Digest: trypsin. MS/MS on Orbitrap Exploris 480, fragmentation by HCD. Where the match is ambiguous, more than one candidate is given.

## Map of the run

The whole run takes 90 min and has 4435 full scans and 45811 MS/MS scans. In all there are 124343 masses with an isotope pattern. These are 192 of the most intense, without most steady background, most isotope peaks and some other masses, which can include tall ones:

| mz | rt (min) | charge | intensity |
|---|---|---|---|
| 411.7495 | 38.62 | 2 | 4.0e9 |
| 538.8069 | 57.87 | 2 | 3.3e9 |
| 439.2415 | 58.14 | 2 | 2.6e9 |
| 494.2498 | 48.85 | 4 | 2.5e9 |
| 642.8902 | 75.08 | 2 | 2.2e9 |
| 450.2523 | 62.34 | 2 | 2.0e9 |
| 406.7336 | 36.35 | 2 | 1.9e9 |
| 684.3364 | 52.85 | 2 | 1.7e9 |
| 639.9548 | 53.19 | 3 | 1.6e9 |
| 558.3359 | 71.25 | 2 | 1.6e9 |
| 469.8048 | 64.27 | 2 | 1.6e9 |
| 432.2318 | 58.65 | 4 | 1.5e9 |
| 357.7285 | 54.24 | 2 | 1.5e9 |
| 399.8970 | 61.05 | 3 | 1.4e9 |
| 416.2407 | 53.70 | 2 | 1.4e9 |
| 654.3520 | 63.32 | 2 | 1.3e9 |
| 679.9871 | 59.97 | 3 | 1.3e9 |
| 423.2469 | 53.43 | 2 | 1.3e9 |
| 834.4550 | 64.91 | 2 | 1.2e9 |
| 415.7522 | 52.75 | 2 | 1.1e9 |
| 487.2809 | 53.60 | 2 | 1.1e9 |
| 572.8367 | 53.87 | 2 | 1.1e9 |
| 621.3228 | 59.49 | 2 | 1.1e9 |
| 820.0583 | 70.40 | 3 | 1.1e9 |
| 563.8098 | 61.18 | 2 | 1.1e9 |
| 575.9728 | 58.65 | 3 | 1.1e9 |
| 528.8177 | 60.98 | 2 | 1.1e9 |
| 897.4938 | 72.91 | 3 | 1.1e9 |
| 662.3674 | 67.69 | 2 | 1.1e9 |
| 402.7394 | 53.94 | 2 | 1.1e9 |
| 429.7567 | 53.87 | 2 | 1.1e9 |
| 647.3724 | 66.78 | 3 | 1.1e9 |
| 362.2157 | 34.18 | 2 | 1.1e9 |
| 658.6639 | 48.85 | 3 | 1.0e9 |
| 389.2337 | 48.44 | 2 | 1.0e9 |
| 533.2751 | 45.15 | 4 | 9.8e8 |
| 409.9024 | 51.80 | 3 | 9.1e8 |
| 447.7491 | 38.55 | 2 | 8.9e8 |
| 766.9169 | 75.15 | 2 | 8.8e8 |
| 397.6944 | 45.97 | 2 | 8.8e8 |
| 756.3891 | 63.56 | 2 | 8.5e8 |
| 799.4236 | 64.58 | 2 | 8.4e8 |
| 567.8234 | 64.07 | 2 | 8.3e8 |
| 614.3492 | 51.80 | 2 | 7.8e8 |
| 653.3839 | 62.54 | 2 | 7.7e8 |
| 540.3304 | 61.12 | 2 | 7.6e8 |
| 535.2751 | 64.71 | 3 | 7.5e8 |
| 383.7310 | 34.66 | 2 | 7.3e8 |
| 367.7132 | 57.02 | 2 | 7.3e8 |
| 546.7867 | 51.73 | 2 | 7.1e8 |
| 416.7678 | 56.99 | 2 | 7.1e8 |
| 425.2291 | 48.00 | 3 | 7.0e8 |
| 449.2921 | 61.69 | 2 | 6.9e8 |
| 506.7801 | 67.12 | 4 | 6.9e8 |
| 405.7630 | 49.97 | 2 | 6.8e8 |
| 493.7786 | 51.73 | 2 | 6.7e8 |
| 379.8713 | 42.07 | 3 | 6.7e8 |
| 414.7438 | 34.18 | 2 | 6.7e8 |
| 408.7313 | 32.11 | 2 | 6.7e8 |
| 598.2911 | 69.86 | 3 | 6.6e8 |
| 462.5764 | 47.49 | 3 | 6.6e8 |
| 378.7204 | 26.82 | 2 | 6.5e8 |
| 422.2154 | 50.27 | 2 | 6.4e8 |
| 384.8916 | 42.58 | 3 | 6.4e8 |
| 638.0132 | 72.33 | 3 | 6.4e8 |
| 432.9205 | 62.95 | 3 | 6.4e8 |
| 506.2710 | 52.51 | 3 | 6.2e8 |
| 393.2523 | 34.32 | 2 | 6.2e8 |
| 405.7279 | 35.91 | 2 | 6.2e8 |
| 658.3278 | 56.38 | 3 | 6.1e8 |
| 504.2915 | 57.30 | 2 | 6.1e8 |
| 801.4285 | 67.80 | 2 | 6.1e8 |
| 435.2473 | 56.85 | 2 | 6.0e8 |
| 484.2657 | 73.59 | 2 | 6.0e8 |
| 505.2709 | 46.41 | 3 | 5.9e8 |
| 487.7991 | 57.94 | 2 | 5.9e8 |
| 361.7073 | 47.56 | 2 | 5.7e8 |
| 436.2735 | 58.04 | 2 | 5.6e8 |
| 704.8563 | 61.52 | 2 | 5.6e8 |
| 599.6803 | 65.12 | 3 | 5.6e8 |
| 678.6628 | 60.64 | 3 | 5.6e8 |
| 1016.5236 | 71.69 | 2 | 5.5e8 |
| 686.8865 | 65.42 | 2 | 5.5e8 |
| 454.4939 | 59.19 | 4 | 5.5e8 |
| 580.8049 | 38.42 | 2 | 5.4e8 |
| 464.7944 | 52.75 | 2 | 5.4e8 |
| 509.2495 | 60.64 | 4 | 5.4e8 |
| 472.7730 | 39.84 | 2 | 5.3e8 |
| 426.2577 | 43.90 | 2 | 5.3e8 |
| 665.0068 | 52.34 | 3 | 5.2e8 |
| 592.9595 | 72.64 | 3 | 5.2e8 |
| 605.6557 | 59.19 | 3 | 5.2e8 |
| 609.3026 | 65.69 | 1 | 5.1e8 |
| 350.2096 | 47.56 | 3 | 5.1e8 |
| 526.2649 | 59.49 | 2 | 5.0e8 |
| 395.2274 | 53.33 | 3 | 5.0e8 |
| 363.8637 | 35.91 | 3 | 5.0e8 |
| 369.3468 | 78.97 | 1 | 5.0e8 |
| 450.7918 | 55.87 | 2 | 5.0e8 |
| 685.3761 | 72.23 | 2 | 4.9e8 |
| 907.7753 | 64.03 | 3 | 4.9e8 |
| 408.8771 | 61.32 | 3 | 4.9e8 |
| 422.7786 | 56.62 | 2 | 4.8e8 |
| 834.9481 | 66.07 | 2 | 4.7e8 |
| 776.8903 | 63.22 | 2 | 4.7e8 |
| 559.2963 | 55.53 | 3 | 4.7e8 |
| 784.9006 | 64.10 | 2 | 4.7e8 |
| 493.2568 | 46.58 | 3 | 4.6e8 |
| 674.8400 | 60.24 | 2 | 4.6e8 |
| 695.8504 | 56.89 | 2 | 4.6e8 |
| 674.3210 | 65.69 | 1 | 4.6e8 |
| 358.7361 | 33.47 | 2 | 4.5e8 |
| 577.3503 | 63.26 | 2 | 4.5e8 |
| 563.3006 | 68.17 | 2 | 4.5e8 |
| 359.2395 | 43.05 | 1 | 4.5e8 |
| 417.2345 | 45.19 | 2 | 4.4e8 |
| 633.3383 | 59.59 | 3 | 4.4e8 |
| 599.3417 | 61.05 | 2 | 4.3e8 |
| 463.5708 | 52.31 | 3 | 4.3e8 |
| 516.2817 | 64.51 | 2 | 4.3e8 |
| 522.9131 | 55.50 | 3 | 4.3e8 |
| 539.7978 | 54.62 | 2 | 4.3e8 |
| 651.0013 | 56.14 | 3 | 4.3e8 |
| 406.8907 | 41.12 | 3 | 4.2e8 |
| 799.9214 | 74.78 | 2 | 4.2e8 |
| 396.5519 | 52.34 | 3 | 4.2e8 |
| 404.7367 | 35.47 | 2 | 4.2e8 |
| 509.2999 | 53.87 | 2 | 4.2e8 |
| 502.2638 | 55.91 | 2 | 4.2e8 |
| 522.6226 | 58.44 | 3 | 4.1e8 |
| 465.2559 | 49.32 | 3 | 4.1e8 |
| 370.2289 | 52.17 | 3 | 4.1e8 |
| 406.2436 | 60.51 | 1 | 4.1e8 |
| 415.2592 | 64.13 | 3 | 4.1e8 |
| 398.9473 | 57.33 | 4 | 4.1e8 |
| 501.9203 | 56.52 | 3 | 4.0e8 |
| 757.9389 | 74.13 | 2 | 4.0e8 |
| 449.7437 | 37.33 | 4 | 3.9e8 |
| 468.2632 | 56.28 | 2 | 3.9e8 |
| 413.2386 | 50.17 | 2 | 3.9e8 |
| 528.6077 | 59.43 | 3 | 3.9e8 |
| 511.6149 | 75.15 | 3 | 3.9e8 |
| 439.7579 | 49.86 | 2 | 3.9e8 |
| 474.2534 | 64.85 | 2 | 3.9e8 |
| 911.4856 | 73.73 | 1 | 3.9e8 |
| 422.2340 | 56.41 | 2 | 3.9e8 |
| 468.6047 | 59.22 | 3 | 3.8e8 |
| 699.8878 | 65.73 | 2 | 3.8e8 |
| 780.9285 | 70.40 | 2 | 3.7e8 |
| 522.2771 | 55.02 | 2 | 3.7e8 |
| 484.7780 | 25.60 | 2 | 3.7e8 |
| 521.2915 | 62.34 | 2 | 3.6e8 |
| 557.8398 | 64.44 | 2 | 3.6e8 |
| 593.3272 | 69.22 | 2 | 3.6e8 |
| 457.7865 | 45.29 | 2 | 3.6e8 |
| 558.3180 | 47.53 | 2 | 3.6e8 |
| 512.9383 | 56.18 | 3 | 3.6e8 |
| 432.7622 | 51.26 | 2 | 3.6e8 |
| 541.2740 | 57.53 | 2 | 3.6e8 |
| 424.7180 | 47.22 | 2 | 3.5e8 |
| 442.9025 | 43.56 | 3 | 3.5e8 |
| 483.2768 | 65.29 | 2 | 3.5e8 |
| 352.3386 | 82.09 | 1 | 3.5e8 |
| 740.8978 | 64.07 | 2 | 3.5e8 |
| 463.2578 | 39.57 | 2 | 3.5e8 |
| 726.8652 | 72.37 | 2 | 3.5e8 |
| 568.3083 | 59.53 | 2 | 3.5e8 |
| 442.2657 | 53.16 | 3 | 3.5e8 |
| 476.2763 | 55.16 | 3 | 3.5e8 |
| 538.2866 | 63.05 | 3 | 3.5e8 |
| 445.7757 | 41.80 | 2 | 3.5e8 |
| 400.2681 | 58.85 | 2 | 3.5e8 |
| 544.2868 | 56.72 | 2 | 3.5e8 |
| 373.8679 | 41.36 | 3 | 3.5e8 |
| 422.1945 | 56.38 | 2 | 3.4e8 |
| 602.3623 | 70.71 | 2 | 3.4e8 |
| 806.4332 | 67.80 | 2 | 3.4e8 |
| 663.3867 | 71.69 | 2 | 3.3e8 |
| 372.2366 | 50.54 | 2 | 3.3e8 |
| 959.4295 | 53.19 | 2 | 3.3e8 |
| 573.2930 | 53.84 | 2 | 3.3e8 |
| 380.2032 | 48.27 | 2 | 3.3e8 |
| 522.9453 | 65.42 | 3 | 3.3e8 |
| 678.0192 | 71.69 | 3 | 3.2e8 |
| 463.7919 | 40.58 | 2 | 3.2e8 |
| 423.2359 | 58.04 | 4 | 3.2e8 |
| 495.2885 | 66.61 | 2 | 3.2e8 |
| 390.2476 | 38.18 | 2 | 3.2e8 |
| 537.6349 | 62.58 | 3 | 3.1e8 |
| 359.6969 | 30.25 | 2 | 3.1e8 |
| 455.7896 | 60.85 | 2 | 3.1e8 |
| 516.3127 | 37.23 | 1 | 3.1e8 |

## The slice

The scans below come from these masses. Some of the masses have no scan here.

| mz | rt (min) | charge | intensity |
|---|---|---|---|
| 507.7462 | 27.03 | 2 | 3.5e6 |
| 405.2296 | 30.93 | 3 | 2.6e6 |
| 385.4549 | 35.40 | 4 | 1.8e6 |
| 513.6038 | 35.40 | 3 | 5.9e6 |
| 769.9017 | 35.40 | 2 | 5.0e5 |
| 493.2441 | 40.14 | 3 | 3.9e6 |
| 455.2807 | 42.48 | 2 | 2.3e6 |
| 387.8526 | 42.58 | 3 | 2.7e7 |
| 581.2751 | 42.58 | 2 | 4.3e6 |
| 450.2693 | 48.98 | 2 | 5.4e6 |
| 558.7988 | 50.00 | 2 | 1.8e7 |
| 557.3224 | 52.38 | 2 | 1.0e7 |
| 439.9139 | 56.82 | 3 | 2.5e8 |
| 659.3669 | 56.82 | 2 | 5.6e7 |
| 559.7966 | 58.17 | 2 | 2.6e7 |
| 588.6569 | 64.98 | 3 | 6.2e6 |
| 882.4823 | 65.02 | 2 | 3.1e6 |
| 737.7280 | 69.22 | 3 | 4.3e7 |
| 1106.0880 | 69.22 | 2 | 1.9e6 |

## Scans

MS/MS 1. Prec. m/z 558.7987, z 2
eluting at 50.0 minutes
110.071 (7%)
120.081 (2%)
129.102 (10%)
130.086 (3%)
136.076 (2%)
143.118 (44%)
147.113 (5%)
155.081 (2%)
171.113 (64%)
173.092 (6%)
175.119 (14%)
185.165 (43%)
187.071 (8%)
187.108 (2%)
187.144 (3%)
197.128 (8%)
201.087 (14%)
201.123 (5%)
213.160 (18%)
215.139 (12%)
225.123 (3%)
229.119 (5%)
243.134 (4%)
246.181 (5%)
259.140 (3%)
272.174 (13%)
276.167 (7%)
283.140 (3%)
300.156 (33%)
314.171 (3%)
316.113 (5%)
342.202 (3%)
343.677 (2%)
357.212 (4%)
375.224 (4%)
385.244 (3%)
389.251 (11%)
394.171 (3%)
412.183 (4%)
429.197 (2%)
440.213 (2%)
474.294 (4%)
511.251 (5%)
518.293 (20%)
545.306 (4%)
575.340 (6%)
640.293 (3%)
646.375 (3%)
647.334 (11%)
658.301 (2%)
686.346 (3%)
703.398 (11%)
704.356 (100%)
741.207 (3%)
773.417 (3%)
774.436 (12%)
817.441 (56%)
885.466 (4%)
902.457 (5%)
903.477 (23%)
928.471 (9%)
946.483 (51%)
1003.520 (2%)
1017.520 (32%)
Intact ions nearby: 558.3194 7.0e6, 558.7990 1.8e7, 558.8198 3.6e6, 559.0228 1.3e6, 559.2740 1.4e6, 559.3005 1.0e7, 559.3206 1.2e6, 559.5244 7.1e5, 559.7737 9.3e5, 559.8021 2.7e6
Peak identities:
143.12,a2
171.11,b2
173.09,internal-AE-CO
175.12,y1
187.07,internal-GE
187.14,internal-IT-CO
197.13,internal-IT-H2O
201.09,internal-AE
215.14,internal-IT
225.12,internal-EL-H2O
243.13,internal-EL
259.14,y2-NH3
276.17,y2
300.16,b3
314.17,internal-AEL
316.11,internal-GEE
343.68,y6-H2O 2+
389.25,y3
429.20,internal-ELGE
518.29,y4
647.33,y5
686.35,y6-H2O
704.36,y6
817.44,y7
928.47,y8-H2O
946.48,y8
1017.52,y9
Rank 1: VAELGEEITR
Est. probability: 99%
Further peaks fit a co-eluting peptide: LVEAGATVEVK [z=2] - y1 147.11, b2 213.16, y2 246.18, b3 342.20, y3 375.22, y4 474.29, y5 575.34, y6 646.38, y7 703.40, y8 774.44, y9 903.48

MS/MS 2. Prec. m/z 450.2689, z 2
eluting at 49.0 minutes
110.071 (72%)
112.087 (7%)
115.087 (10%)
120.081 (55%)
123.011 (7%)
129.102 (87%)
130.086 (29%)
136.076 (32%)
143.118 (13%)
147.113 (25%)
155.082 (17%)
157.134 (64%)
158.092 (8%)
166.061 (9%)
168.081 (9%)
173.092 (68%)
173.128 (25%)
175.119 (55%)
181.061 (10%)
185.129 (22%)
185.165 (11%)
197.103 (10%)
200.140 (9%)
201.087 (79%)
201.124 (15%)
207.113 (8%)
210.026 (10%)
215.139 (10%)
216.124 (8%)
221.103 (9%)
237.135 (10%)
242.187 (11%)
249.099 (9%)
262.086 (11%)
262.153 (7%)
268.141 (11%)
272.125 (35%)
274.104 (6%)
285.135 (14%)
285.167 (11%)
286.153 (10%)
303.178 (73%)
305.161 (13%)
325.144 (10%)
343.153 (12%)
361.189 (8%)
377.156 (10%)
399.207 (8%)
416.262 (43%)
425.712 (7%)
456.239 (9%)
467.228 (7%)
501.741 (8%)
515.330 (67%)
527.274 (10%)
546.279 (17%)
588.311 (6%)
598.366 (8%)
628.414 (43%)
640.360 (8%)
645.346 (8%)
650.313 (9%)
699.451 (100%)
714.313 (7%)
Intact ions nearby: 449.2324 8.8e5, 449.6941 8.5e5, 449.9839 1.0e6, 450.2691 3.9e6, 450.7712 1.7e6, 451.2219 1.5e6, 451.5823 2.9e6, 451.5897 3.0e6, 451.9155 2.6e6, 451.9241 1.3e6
Peak identities:
112.09,immonium R-NH3
157.13,internal-AL-CO
158.09,y1-NH3
173.09,a2
175.12,y1
185.13,internal-AL
201.09,b2
272.13,b3
285.17,y2-H2O
286.15,y2-NH3
303.18,y2
416.26,y3
515.33,y4
628.41,y5
699.45,y6
Rank 1: AEALVLQR
Est. probability: 99%

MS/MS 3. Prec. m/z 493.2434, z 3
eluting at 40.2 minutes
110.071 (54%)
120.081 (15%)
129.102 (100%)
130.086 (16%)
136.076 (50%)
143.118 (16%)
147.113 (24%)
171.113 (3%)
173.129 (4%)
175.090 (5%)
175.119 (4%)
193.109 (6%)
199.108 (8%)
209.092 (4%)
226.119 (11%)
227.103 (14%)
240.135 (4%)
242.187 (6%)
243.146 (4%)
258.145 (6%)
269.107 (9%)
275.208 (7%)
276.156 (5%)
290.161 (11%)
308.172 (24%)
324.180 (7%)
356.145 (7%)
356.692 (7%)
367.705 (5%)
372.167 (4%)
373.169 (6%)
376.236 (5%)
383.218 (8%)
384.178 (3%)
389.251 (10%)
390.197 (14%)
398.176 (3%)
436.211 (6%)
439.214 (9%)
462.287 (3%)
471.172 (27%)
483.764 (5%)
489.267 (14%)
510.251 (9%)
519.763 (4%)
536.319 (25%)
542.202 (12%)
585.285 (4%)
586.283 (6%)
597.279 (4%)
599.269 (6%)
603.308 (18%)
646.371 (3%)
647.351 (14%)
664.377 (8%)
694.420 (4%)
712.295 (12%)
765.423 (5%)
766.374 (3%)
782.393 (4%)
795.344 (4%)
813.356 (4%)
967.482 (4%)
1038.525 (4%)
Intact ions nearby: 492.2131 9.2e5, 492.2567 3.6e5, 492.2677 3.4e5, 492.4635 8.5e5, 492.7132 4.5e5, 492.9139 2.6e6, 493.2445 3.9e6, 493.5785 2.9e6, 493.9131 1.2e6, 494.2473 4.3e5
Peak identities:
129.10,y1-H2O
130.09,y1-NH3
136.08,immonium Y
147.11,y1
242.19,b2
258.15,y2-H2O
276.16,y2
290.16,b5-H2O 2+
356.15,internal-PEE
373.17,y3-NH3
390.20,y3
471.17,internal-PEED
489.27,y4
586.28,y5-NH3
603.31,y5
766.37,y6
Rank 1: LKPEEDYNVNEK
Est. probability: 99%

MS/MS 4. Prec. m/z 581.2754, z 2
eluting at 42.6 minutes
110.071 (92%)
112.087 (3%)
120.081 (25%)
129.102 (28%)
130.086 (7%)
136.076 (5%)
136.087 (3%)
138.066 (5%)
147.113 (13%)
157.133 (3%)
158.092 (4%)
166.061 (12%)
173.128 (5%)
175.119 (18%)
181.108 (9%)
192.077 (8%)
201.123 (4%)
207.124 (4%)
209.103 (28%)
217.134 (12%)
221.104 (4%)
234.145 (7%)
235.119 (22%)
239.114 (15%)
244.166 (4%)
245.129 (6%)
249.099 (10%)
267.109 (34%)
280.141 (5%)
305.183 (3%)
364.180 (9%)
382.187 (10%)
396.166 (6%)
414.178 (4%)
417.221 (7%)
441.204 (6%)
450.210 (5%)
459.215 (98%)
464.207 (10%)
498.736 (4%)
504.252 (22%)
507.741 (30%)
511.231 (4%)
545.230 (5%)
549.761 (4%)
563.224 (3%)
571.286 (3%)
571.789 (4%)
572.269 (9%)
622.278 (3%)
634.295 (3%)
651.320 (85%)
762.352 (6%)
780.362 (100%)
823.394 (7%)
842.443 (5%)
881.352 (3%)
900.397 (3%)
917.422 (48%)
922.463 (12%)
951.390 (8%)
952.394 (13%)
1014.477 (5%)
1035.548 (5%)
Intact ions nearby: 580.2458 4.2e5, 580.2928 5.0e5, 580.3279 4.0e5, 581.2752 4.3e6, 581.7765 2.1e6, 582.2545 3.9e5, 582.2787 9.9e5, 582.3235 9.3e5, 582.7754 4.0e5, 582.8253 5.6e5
Peak identities:
110.07,immonium H
112.09,immonium R-NH3
120.08,immonium F
158.09,y1-NH3
175.12,y1
207.12,internal-PH-CO
217.13,a2
235.12,internal-PH
239.11,internal-HE-CO
245.13,b2
249.10,internal-HE-H2O
267.11,internal-HE
364.18,b3-H2O
382.19,b3
396.17,internal-HEF-H2O
414.18,internal-HEF
417.22,y4
450.21,y8-H2O 2+
459.22,y8 2+
498.74,y9-H2O 2+
504.25,y5
507.74,y9 2+
511.23,b4
572.27,precursor-H2O 2+
634.30,y6-NH3
651.32,y6
762.35,y7-H2O
780.36,y7
900.40,y8-NH3
917.42,y8
1014.48,y9
Rank 1: FPHEFSGGQR
Est. probability: 99%

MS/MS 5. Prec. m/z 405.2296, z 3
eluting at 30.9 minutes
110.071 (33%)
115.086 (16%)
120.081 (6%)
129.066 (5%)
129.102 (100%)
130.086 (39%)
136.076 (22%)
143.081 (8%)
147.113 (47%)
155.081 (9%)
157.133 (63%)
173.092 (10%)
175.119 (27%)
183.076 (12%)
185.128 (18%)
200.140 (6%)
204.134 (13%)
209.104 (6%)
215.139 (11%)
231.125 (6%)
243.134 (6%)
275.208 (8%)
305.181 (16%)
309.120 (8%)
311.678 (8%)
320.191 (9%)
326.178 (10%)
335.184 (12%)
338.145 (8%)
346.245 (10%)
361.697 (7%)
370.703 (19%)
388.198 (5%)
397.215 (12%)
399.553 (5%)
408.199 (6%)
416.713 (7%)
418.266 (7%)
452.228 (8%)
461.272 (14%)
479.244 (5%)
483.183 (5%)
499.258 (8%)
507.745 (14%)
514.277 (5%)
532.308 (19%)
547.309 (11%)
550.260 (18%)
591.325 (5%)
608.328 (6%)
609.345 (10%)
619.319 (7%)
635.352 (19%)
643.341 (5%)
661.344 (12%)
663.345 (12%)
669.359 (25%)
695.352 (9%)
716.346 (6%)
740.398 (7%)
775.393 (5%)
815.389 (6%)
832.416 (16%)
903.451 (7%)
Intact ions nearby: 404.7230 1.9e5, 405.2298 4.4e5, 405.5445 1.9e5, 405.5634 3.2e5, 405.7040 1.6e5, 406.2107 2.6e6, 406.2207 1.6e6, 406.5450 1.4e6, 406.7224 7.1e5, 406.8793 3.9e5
Peak identities:
110.07,immonium H
129.10,b2 2+
130.09,y1-NH3
147.11,y1
204.13,y2
305.18,y3
399.55,precursor-NH3 3+
418.27,y4
479.24,y8 2+
547.31,y5
Rank 1: KKHC(cam)IEITGK
Est. probability: 99%

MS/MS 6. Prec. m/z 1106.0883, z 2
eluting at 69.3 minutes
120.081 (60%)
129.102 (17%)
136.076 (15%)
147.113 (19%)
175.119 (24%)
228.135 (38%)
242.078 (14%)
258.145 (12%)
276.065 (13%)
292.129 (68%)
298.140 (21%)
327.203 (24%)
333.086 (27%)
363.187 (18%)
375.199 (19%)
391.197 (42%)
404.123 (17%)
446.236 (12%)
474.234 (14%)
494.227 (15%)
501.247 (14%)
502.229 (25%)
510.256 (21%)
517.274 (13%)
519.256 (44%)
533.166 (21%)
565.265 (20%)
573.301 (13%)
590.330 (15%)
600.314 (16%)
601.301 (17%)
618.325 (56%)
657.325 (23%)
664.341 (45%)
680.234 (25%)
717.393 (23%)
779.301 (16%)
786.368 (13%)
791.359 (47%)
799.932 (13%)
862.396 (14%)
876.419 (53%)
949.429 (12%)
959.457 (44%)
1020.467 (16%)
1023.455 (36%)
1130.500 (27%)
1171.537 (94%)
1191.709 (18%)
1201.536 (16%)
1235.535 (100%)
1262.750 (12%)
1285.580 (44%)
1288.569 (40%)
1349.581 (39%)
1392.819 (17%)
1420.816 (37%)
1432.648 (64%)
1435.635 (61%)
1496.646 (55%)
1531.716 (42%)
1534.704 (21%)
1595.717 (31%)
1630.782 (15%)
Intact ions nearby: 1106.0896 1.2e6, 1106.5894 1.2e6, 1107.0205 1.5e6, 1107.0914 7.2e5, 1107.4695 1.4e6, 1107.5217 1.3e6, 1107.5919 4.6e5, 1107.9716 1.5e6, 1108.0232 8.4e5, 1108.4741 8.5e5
Peak identities:
129.10,y1-H2O
147.11,y1
258.15,y2-H2O
363.19,y3
494.23,y4
565.27,y5
791.36,y7
799.93,y15 2+
862.40,y8
949.43,y9
1020.47,y10
1191.71,b11
1262.75,b12
1392.82,a14
1420.82,b14
Rank 1: LGVDLDRLPLVASAPEAMSEK
Est. probability: 90%

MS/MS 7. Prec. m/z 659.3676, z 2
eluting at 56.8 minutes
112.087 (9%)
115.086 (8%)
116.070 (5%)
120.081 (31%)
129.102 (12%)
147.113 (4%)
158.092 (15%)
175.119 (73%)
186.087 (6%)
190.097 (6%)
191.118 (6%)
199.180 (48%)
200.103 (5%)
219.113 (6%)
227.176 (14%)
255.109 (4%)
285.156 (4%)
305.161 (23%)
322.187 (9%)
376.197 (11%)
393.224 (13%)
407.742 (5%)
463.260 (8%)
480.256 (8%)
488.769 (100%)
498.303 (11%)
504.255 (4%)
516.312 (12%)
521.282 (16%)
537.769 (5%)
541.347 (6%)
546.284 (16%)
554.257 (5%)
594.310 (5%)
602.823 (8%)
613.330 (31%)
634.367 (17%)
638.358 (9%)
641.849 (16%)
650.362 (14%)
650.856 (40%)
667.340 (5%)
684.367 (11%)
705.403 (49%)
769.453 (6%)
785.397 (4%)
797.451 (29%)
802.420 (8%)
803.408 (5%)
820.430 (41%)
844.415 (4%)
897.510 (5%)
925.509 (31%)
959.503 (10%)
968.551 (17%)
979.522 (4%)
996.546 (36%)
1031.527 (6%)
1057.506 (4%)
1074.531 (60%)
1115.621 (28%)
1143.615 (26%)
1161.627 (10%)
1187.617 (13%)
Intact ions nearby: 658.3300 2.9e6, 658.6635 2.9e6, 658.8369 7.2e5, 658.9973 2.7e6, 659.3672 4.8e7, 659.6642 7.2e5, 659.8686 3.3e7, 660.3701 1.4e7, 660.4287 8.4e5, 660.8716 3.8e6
Peak identities:
112.09,immonium R-NH3
120.08,immonium F
158.09,y1-NH3
175.12,y1
191.12,internal-AF-CO
199.18,a2
200.10,internal-QA
219.11,internal-AF
227.18,b2
305.16,y2-NH3
322.19,y2
376.20,y3-NH3
393.22,y3
463.26,b8 2+
480.26,y8-NH3 2+
488.77,y8 2+
498.30,b4
504.26,y4-NH3
521.28,y4
537.77,y9-NH3 2+
546.28,y9 2+
594.31,y10-NH3 2+
602.82,y10 2+
613.33,b5
634.37,y5
650.36,precursor-H2O 2+
650.86,precursor-NH3 2+
667.34,b6-NH3
684.37,b6
705.40,y6
769.45,a7
797.45,b7
802.42,y7-H2O
803.41,y7-NH3
820.43,y7
897.51,a8
925.51,b8
959.50,y8-NH3
968.55,a9
979.52,b9-NH3
996.55,b9
1074.53,y9-NH3
1115.62,a10
1143.62,b10
1187.62,y10-NH3
Rank 1: LLDRDALQAFR
Est. probability: 99%

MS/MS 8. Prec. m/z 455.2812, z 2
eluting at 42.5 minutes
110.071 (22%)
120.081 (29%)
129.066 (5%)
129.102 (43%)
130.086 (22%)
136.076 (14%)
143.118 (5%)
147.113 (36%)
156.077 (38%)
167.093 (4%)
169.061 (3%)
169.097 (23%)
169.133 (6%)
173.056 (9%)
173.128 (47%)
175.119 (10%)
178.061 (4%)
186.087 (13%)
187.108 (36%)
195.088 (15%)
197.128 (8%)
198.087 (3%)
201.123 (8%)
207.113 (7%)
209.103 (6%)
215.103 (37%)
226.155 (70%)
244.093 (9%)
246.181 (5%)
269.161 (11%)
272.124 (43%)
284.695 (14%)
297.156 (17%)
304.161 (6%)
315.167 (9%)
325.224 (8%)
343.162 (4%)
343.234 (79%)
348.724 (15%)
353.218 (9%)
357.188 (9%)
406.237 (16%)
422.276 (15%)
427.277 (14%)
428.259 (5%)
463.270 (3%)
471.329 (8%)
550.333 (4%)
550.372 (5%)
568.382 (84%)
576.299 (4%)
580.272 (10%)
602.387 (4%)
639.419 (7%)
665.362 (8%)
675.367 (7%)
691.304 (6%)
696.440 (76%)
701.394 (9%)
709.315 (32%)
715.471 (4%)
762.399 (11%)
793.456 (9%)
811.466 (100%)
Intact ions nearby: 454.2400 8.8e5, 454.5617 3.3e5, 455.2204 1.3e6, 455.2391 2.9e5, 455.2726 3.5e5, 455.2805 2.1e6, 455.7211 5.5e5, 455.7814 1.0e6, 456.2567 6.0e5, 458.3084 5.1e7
Peak identities:
110.07,immonium H
129.10,y1-H2O
130.09,y1-NH3
147.11,y1
167.09,a2
195.09,b2
201.12,y4-NH3 2+
246.18,y2
602.39,y6
715.47,y7
Rank 1: GHIALATVK
Est. probability: 90%

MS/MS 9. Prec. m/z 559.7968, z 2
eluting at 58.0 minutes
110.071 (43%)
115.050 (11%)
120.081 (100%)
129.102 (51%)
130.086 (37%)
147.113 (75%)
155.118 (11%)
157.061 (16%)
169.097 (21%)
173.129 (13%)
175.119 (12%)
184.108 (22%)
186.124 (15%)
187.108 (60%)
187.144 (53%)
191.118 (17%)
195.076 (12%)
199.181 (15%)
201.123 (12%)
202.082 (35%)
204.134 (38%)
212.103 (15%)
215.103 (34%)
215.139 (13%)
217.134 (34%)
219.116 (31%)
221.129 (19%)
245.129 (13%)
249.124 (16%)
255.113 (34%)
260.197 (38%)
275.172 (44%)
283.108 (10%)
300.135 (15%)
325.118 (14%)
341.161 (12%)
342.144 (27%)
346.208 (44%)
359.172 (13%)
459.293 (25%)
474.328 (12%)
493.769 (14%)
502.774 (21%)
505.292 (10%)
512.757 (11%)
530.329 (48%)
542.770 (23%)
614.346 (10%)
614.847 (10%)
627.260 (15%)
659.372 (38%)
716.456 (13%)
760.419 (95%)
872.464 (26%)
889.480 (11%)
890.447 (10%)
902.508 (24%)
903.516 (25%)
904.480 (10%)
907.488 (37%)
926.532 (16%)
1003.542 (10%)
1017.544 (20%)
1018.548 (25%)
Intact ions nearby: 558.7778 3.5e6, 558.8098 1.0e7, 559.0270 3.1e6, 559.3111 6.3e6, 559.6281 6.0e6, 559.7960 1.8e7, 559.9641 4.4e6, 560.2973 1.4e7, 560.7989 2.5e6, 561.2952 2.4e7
Peak identities:
120.08,immonium F
129.10,y1-H2O
130.09,y1-NH3
147.11,y1
184.11,a2
186.12,y2-H2O
187.11,y2-NH3
195.08,b2-NH3
204.13,y2
212.10,b2
217.13,internal-PF-CO
221.13,internal-FT-CO
245.13,internal-PF
249.12,internal-FT
275.17,y3
341.16,b3-H2O
342.14,b3-NH3
346.21,y4
359.17,b3
459.29,y5
493.77,y10-H2O 2+
502.77,y10 2+
530.33,y6
659.37,y7
760.42,y8
889.48,y9-H2O
907.49,y9
Rank 1: NPFTEALAAGK
Est. probability: 99%

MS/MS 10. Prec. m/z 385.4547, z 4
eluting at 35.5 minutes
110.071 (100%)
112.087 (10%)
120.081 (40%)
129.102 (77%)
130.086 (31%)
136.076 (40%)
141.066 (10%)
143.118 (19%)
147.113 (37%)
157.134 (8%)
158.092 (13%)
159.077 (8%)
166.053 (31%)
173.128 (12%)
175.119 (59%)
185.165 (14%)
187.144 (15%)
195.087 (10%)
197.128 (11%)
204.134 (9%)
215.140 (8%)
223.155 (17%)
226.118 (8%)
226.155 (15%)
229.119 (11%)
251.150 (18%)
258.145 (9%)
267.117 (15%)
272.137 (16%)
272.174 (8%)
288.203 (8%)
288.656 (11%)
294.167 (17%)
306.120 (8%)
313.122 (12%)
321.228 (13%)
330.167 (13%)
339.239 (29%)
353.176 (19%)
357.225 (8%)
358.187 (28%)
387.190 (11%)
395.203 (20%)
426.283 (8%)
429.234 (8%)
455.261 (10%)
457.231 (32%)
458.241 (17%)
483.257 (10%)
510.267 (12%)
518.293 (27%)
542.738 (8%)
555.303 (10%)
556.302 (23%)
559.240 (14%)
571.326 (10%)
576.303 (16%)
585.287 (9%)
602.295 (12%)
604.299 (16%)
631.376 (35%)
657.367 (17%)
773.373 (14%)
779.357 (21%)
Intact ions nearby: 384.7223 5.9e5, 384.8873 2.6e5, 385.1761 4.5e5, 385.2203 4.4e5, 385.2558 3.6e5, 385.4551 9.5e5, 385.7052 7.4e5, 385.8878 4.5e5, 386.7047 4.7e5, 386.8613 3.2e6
Peak identities:
110.07,immonium H
129.10,y1-H2O
130.09,y1-NH3
136.08,immonium Y
147.11,y1
226.16,b2
258.15,y2-H2O
321.23,b3-H2O
339.24,b3
542.74,y9-NH3 2+
779.36,y6
Rank 1: KPLVQGHPNEYEK
Est. probability: 90%

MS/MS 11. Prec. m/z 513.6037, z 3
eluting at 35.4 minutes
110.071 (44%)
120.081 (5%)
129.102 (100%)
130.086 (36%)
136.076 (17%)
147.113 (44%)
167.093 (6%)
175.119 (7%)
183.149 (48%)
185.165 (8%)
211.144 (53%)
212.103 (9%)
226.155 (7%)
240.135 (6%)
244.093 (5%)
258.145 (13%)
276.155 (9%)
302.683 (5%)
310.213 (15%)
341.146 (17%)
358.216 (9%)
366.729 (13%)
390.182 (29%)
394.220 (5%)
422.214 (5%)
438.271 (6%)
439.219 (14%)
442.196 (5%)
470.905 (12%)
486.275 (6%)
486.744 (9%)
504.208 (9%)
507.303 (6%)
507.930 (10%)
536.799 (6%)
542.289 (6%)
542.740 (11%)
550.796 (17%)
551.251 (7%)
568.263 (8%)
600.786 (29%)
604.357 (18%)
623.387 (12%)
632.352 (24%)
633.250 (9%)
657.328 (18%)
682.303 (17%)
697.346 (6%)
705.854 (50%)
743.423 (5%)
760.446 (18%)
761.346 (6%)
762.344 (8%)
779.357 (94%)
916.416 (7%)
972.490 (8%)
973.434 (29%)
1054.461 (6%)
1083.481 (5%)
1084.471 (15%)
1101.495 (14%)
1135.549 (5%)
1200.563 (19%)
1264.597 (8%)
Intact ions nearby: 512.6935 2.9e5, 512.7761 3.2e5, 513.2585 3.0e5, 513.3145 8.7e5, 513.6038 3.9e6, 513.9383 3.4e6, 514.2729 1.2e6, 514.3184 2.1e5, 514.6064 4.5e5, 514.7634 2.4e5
The same neutral mass as scan 10, at another charge and at about the same time. Shared peaks include scan 10's b2, y1 and y6.
Peak identities:
110.07,immonium H
129.10,y1-H2O
130.09,y1-NH3
136.08,immonium Y
147.11,y1
211.14,b4-NH3 2+
212.10,internal-PN
226.16,b2
244.09,internal-NE
258.15,y2-H2O
276.16,y2
310.21,internal-PLV
341.15,internal-PNE
390.18,y6 2+
422.21,internal-VQGH
438.27,internal-PLVQ
439.22,y3
470.91,y12 3+
486.28,b9 2+
504.21,internal-PNEY
507.93,precursor-NH3 3+
542.74,y9-NH3 2+
550.80,b10 2+
551.25,y9 2+
568.26,y4
600.79,y10 2+
623.39,b6
632.35,internal-PLVQGH
633.25,internal-PNEYE
657.33,y11 2+
682.30,y5
697.35,y12-NH3 2+
705.85,y12 2+
743.42,b7-NH3
760.45,b7
761.35,y6-H2O
779.36,y6
916.42,y7
973.43,y8
1083.48,y9-H2O
1084.47,y9-NH3
1101.50,y9
1200.56,y10
Rank 1: KPLVQGHPNEYEK
Est. probability: 99%

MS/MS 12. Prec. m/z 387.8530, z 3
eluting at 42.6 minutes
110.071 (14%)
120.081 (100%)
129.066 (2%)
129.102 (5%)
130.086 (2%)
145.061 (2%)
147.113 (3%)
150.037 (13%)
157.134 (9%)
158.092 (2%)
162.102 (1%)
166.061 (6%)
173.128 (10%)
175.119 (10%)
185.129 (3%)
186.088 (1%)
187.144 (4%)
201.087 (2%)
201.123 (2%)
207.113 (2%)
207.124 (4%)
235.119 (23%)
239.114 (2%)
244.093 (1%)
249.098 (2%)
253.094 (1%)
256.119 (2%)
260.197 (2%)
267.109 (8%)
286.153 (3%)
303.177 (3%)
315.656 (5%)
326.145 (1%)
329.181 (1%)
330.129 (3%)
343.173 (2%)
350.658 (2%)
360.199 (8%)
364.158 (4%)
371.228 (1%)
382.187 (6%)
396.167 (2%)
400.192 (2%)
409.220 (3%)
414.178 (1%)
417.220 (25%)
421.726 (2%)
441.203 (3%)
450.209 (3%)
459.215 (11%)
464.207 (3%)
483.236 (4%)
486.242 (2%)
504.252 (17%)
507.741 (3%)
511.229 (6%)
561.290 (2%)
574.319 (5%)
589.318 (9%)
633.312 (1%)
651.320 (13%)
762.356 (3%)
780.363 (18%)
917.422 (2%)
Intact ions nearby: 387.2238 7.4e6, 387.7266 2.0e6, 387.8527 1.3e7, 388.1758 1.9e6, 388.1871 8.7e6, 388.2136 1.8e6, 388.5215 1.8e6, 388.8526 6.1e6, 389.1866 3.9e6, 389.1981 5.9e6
The same neutral mass as scan 4, at another charge and at about the same time. Shared peaks include that scan's y1, y4, y5, y6, y7, y8, y8 2+ and y9 2+.
Peak identities:
110.07,immonium H
120.08,immonium F
145.06,internal-SG
158.09,y1-NH3
175.12,y1
186.09,internal-GQ
207.12,internal-PH-CO
235.12,internal-PH
239.11,internal-HE-CO
249.10,internal-HE-H2O
256.12,b4 2+
267.11,internal-HE
286.15,y2-NH3
303.18,y2
343.17,y3-NH3
360.20,y3
364.16,internal-PHE
382.19,b3
396.17,internal-HEF-H2O
400.19,y4-NH3
414.18,internal-HEF
417.22,y4
450.21,y8-H2O 2+
459.22,y8 2+
483.24,a4
486.24,y5-H2O
504.25,y5
507.74,y9 2+
511.23,b4
633.31,y6-H2O
651.32,y6
762.36,y7-H2O
780.36,y7
917.42,y8
Rank 1: FPHEFSGGQR
Est. probability: 99%

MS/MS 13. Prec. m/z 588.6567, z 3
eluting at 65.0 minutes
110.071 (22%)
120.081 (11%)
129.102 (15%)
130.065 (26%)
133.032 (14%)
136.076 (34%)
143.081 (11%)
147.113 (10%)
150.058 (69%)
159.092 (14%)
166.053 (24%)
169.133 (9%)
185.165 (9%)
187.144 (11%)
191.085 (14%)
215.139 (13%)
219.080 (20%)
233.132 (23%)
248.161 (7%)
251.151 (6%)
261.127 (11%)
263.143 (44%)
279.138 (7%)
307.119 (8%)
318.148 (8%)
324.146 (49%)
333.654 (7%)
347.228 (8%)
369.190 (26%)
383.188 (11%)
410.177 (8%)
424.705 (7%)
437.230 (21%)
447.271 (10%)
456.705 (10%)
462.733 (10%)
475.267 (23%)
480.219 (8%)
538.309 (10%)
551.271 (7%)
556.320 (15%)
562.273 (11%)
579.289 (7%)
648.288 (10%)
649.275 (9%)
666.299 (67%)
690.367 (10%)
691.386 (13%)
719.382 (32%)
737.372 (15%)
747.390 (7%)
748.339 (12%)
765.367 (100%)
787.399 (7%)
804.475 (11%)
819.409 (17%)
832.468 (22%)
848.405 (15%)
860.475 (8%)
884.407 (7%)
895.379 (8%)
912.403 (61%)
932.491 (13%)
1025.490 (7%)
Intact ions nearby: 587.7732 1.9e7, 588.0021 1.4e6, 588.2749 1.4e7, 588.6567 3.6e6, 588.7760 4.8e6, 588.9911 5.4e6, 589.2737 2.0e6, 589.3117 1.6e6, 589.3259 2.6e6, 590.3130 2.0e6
Peak identities:
129.10,y1-H2O
136.08,immonium Y
147.11,y1
215.14,y4-NH3 2+
248.16,y2
347.23,y3
538.31,b5-H2O
556.32,b5
690.37,y6
691.39,a6
719.38,b6
804.48,a7
819.41,y7
832.47,b7
932.49,y8
Rank 1: RNALTYLLEEDVVTK
Est. probability: 99%

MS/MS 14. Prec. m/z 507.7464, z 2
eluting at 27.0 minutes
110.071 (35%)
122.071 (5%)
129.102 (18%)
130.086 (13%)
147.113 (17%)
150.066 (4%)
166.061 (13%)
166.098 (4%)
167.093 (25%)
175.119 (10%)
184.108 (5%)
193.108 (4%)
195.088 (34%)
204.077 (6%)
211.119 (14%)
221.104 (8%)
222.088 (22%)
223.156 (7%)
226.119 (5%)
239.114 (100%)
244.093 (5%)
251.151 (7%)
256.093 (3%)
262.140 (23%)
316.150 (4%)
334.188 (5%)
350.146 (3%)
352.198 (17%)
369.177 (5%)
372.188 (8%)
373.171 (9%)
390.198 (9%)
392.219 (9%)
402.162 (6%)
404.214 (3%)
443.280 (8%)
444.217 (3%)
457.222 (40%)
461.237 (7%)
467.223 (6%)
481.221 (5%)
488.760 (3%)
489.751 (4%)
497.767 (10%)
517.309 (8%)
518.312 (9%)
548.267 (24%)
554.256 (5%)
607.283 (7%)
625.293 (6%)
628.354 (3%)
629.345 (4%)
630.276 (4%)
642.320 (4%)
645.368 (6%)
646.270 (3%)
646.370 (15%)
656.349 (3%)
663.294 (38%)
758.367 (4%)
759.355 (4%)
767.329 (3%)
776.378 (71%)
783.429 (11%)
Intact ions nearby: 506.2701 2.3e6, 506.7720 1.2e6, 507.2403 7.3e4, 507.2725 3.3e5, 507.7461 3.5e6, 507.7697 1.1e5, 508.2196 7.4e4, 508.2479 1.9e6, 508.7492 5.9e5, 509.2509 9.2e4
Peak identities:
110.07,immonium H
129.10,y1-H2O
130.09,y1-NH3
147.11,y1
211.12,a2
221.10,b2-H2O
223.16,internal-HL-CO
239.11,b2
244.09,internal-QD
251.15,internal-HL
262.14,y2
316.15,internal-LDS
334.19,b3-H2O
352.20,b3
372.19,y3-H2O
373.17,y3-NH3
390.20,y3
402.16,internal-DSAQ
457.22,y8 2+
461.24,y4
467.22,b4
548.27,y5
554.26,b5
607.28,b6-H2O
625.29,b6
646.27,y6-NH3
663.29,y6
758.37,y7-H2O
759.36,y7-NH3
776.38,y7
Rank 1: THLDSAQDK
Est. probability: 99%

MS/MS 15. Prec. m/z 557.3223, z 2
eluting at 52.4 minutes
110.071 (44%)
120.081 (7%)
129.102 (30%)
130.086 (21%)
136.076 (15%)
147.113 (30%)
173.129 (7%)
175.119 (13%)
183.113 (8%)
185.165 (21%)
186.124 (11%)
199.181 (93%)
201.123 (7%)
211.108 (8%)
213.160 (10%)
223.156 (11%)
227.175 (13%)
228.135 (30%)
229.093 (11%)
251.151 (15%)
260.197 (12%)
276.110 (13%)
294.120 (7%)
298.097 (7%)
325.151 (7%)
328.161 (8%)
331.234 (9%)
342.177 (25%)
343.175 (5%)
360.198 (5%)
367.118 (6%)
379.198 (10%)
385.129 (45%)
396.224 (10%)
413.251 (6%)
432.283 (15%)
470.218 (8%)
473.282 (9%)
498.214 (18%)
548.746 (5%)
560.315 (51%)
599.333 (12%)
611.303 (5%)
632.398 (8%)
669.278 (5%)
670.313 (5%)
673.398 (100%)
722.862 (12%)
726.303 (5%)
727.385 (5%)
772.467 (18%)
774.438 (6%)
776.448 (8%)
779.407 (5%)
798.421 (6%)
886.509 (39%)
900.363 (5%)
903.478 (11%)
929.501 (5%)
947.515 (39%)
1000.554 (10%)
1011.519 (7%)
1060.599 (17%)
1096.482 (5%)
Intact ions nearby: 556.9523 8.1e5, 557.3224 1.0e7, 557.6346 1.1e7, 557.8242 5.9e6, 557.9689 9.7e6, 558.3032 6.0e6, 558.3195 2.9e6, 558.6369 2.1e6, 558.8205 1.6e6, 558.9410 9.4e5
Peak identities:
175.12,y1
211.11,b2-NH3
228.14,b2
325.15,b3-NH3
328.16,internal-NNV
342.18,b3
343.18,y3-NH3
360.20,y3
473.28,y4
560.32,y5
673.40,y6
772.47,y7
886.51,y8
1000.55,y9
Rank 1: INNVISINAR
Est. probability: 99%
Further peaks fit a co-eluting peptide: LISC(cam)HLGNGSSITAIK [z=3] - y1 147.11, b2 227.18, y2 260.20, y3 331.23, y4 432.28, y6 632.40, y8 776.45, y10 947.52, y11 1060.60

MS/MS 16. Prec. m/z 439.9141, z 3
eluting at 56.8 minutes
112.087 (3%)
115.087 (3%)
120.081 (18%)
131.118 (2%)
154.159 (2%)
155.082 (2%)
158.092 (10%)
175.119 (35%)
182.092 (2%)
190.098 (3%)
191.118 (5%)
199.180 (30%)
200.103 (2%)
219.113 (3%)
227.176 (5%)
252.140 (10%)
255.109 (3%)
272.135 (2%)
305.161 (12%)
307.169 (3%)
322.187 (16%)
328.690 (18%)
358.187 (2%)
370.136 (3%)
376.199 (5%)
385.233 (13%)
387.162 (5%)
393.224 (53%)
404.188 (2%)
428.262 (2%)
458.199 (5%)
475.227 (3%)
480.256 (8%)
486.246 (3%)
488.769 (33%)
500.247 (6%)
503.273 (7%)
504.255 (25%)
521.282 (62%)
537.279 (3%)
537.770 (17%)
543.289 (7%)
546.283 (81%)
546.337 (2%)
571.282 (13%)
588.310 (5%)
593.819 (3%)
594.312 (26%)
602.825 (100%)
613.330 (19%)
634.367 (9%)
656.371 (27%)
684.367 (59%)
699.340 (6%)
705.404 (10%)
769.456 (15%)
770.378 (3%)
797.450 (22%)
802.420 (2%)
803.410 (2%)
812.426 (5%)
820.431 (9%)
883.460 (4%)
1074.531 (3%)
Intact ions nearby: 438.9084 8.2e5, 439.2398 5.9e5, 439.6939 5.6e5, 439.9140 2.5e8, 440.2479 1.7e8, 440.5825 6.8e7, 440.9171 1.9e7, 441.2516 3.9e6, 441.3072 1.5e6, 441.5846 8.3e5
Same neutral mass as scan 7, in a different charge state and at about the same time. Recurring here: that scan's y3, y4, y5, y6, y7, y8 2+, y9 2+ and y10 2+.
Peak identities:
112.09,immonium R-NH3
120.08,immonium F
158.09,y1-NH3
175.12,y1
191.12,internal-AF-CO
199.18,a2
200.10,internal-QA
219.11,internal-AF
227.18,b2
272.14,internal-DR
305.16,y2-NH3
307.17,b5 2+
322.19,y2
376.20,y3-NH3
387.16,internal-DRD
393.22,y3
458.20,internal-DRDA
480.26,y8-NH3 2+
488.77,y8 2+
500.25,internal-LDRD
503.27,y4-H2O
504.26,y4-NH3
521.28,y4
537.28,y9-H2O 2+
537.77,y9-NH3 2+
546.28,y9 2+
593.82,y10-H2O 2+
594.31,y10-NH3 2+
602.83,y10 2+
613.33,b5
634.37,y5
656.37,a6
684.37,b6
705.40,y6
769.46,a7
797.45,b7
802.42,y7-H2O
803.41,y7-NH3
820.43,y7
1074.53,y9-NH3
Rank 1: LLDRDALQAFR
Est. probability: 99%

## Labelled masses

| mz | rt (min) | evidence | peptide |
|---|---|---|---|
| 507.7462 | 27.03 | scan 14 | THLDSAQDK |
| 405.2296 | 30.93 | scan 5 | KKHC(cam)IEITGK |
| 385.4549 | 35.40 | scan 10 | KPLVQGHPNEYEK |
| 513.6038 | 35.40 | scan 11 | KPLVQGHPNEYEK |
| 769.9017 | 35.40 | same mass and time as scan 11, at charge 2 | KPLVQGHPNEYEK |
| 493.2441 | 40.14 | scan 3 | LKPEEDYNVNEK |
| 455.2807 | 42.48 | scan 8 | GHIALATVK |
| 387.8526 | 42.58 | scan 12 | FPHEFSGGQR |
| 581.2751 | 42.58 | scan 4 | FPHEFSGGQR |
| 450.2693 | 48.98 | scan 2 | AEALVLQR |
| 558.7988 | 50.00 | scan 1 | VAELGEEITR |
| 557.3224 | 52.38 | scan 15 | INNVISINAR |
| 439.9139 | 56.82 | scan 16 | LLDRDALQAFR |
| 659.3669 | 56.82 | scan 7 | LLDRDALQAFR |
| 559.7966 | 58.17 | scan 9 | NPFTEALAAGK |
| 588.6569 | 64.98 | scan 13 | RNALTYLLEEDVVTK |
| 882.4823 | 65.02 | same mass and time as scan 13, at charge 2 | RNALTYLLEEDVVTK |
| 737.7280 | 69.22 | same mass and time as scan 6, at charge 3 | LGVDLDRLPLVASAPEAMSEK |
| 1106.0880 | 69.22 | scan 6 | LGVDLDRLPLVASAPEAMSEK |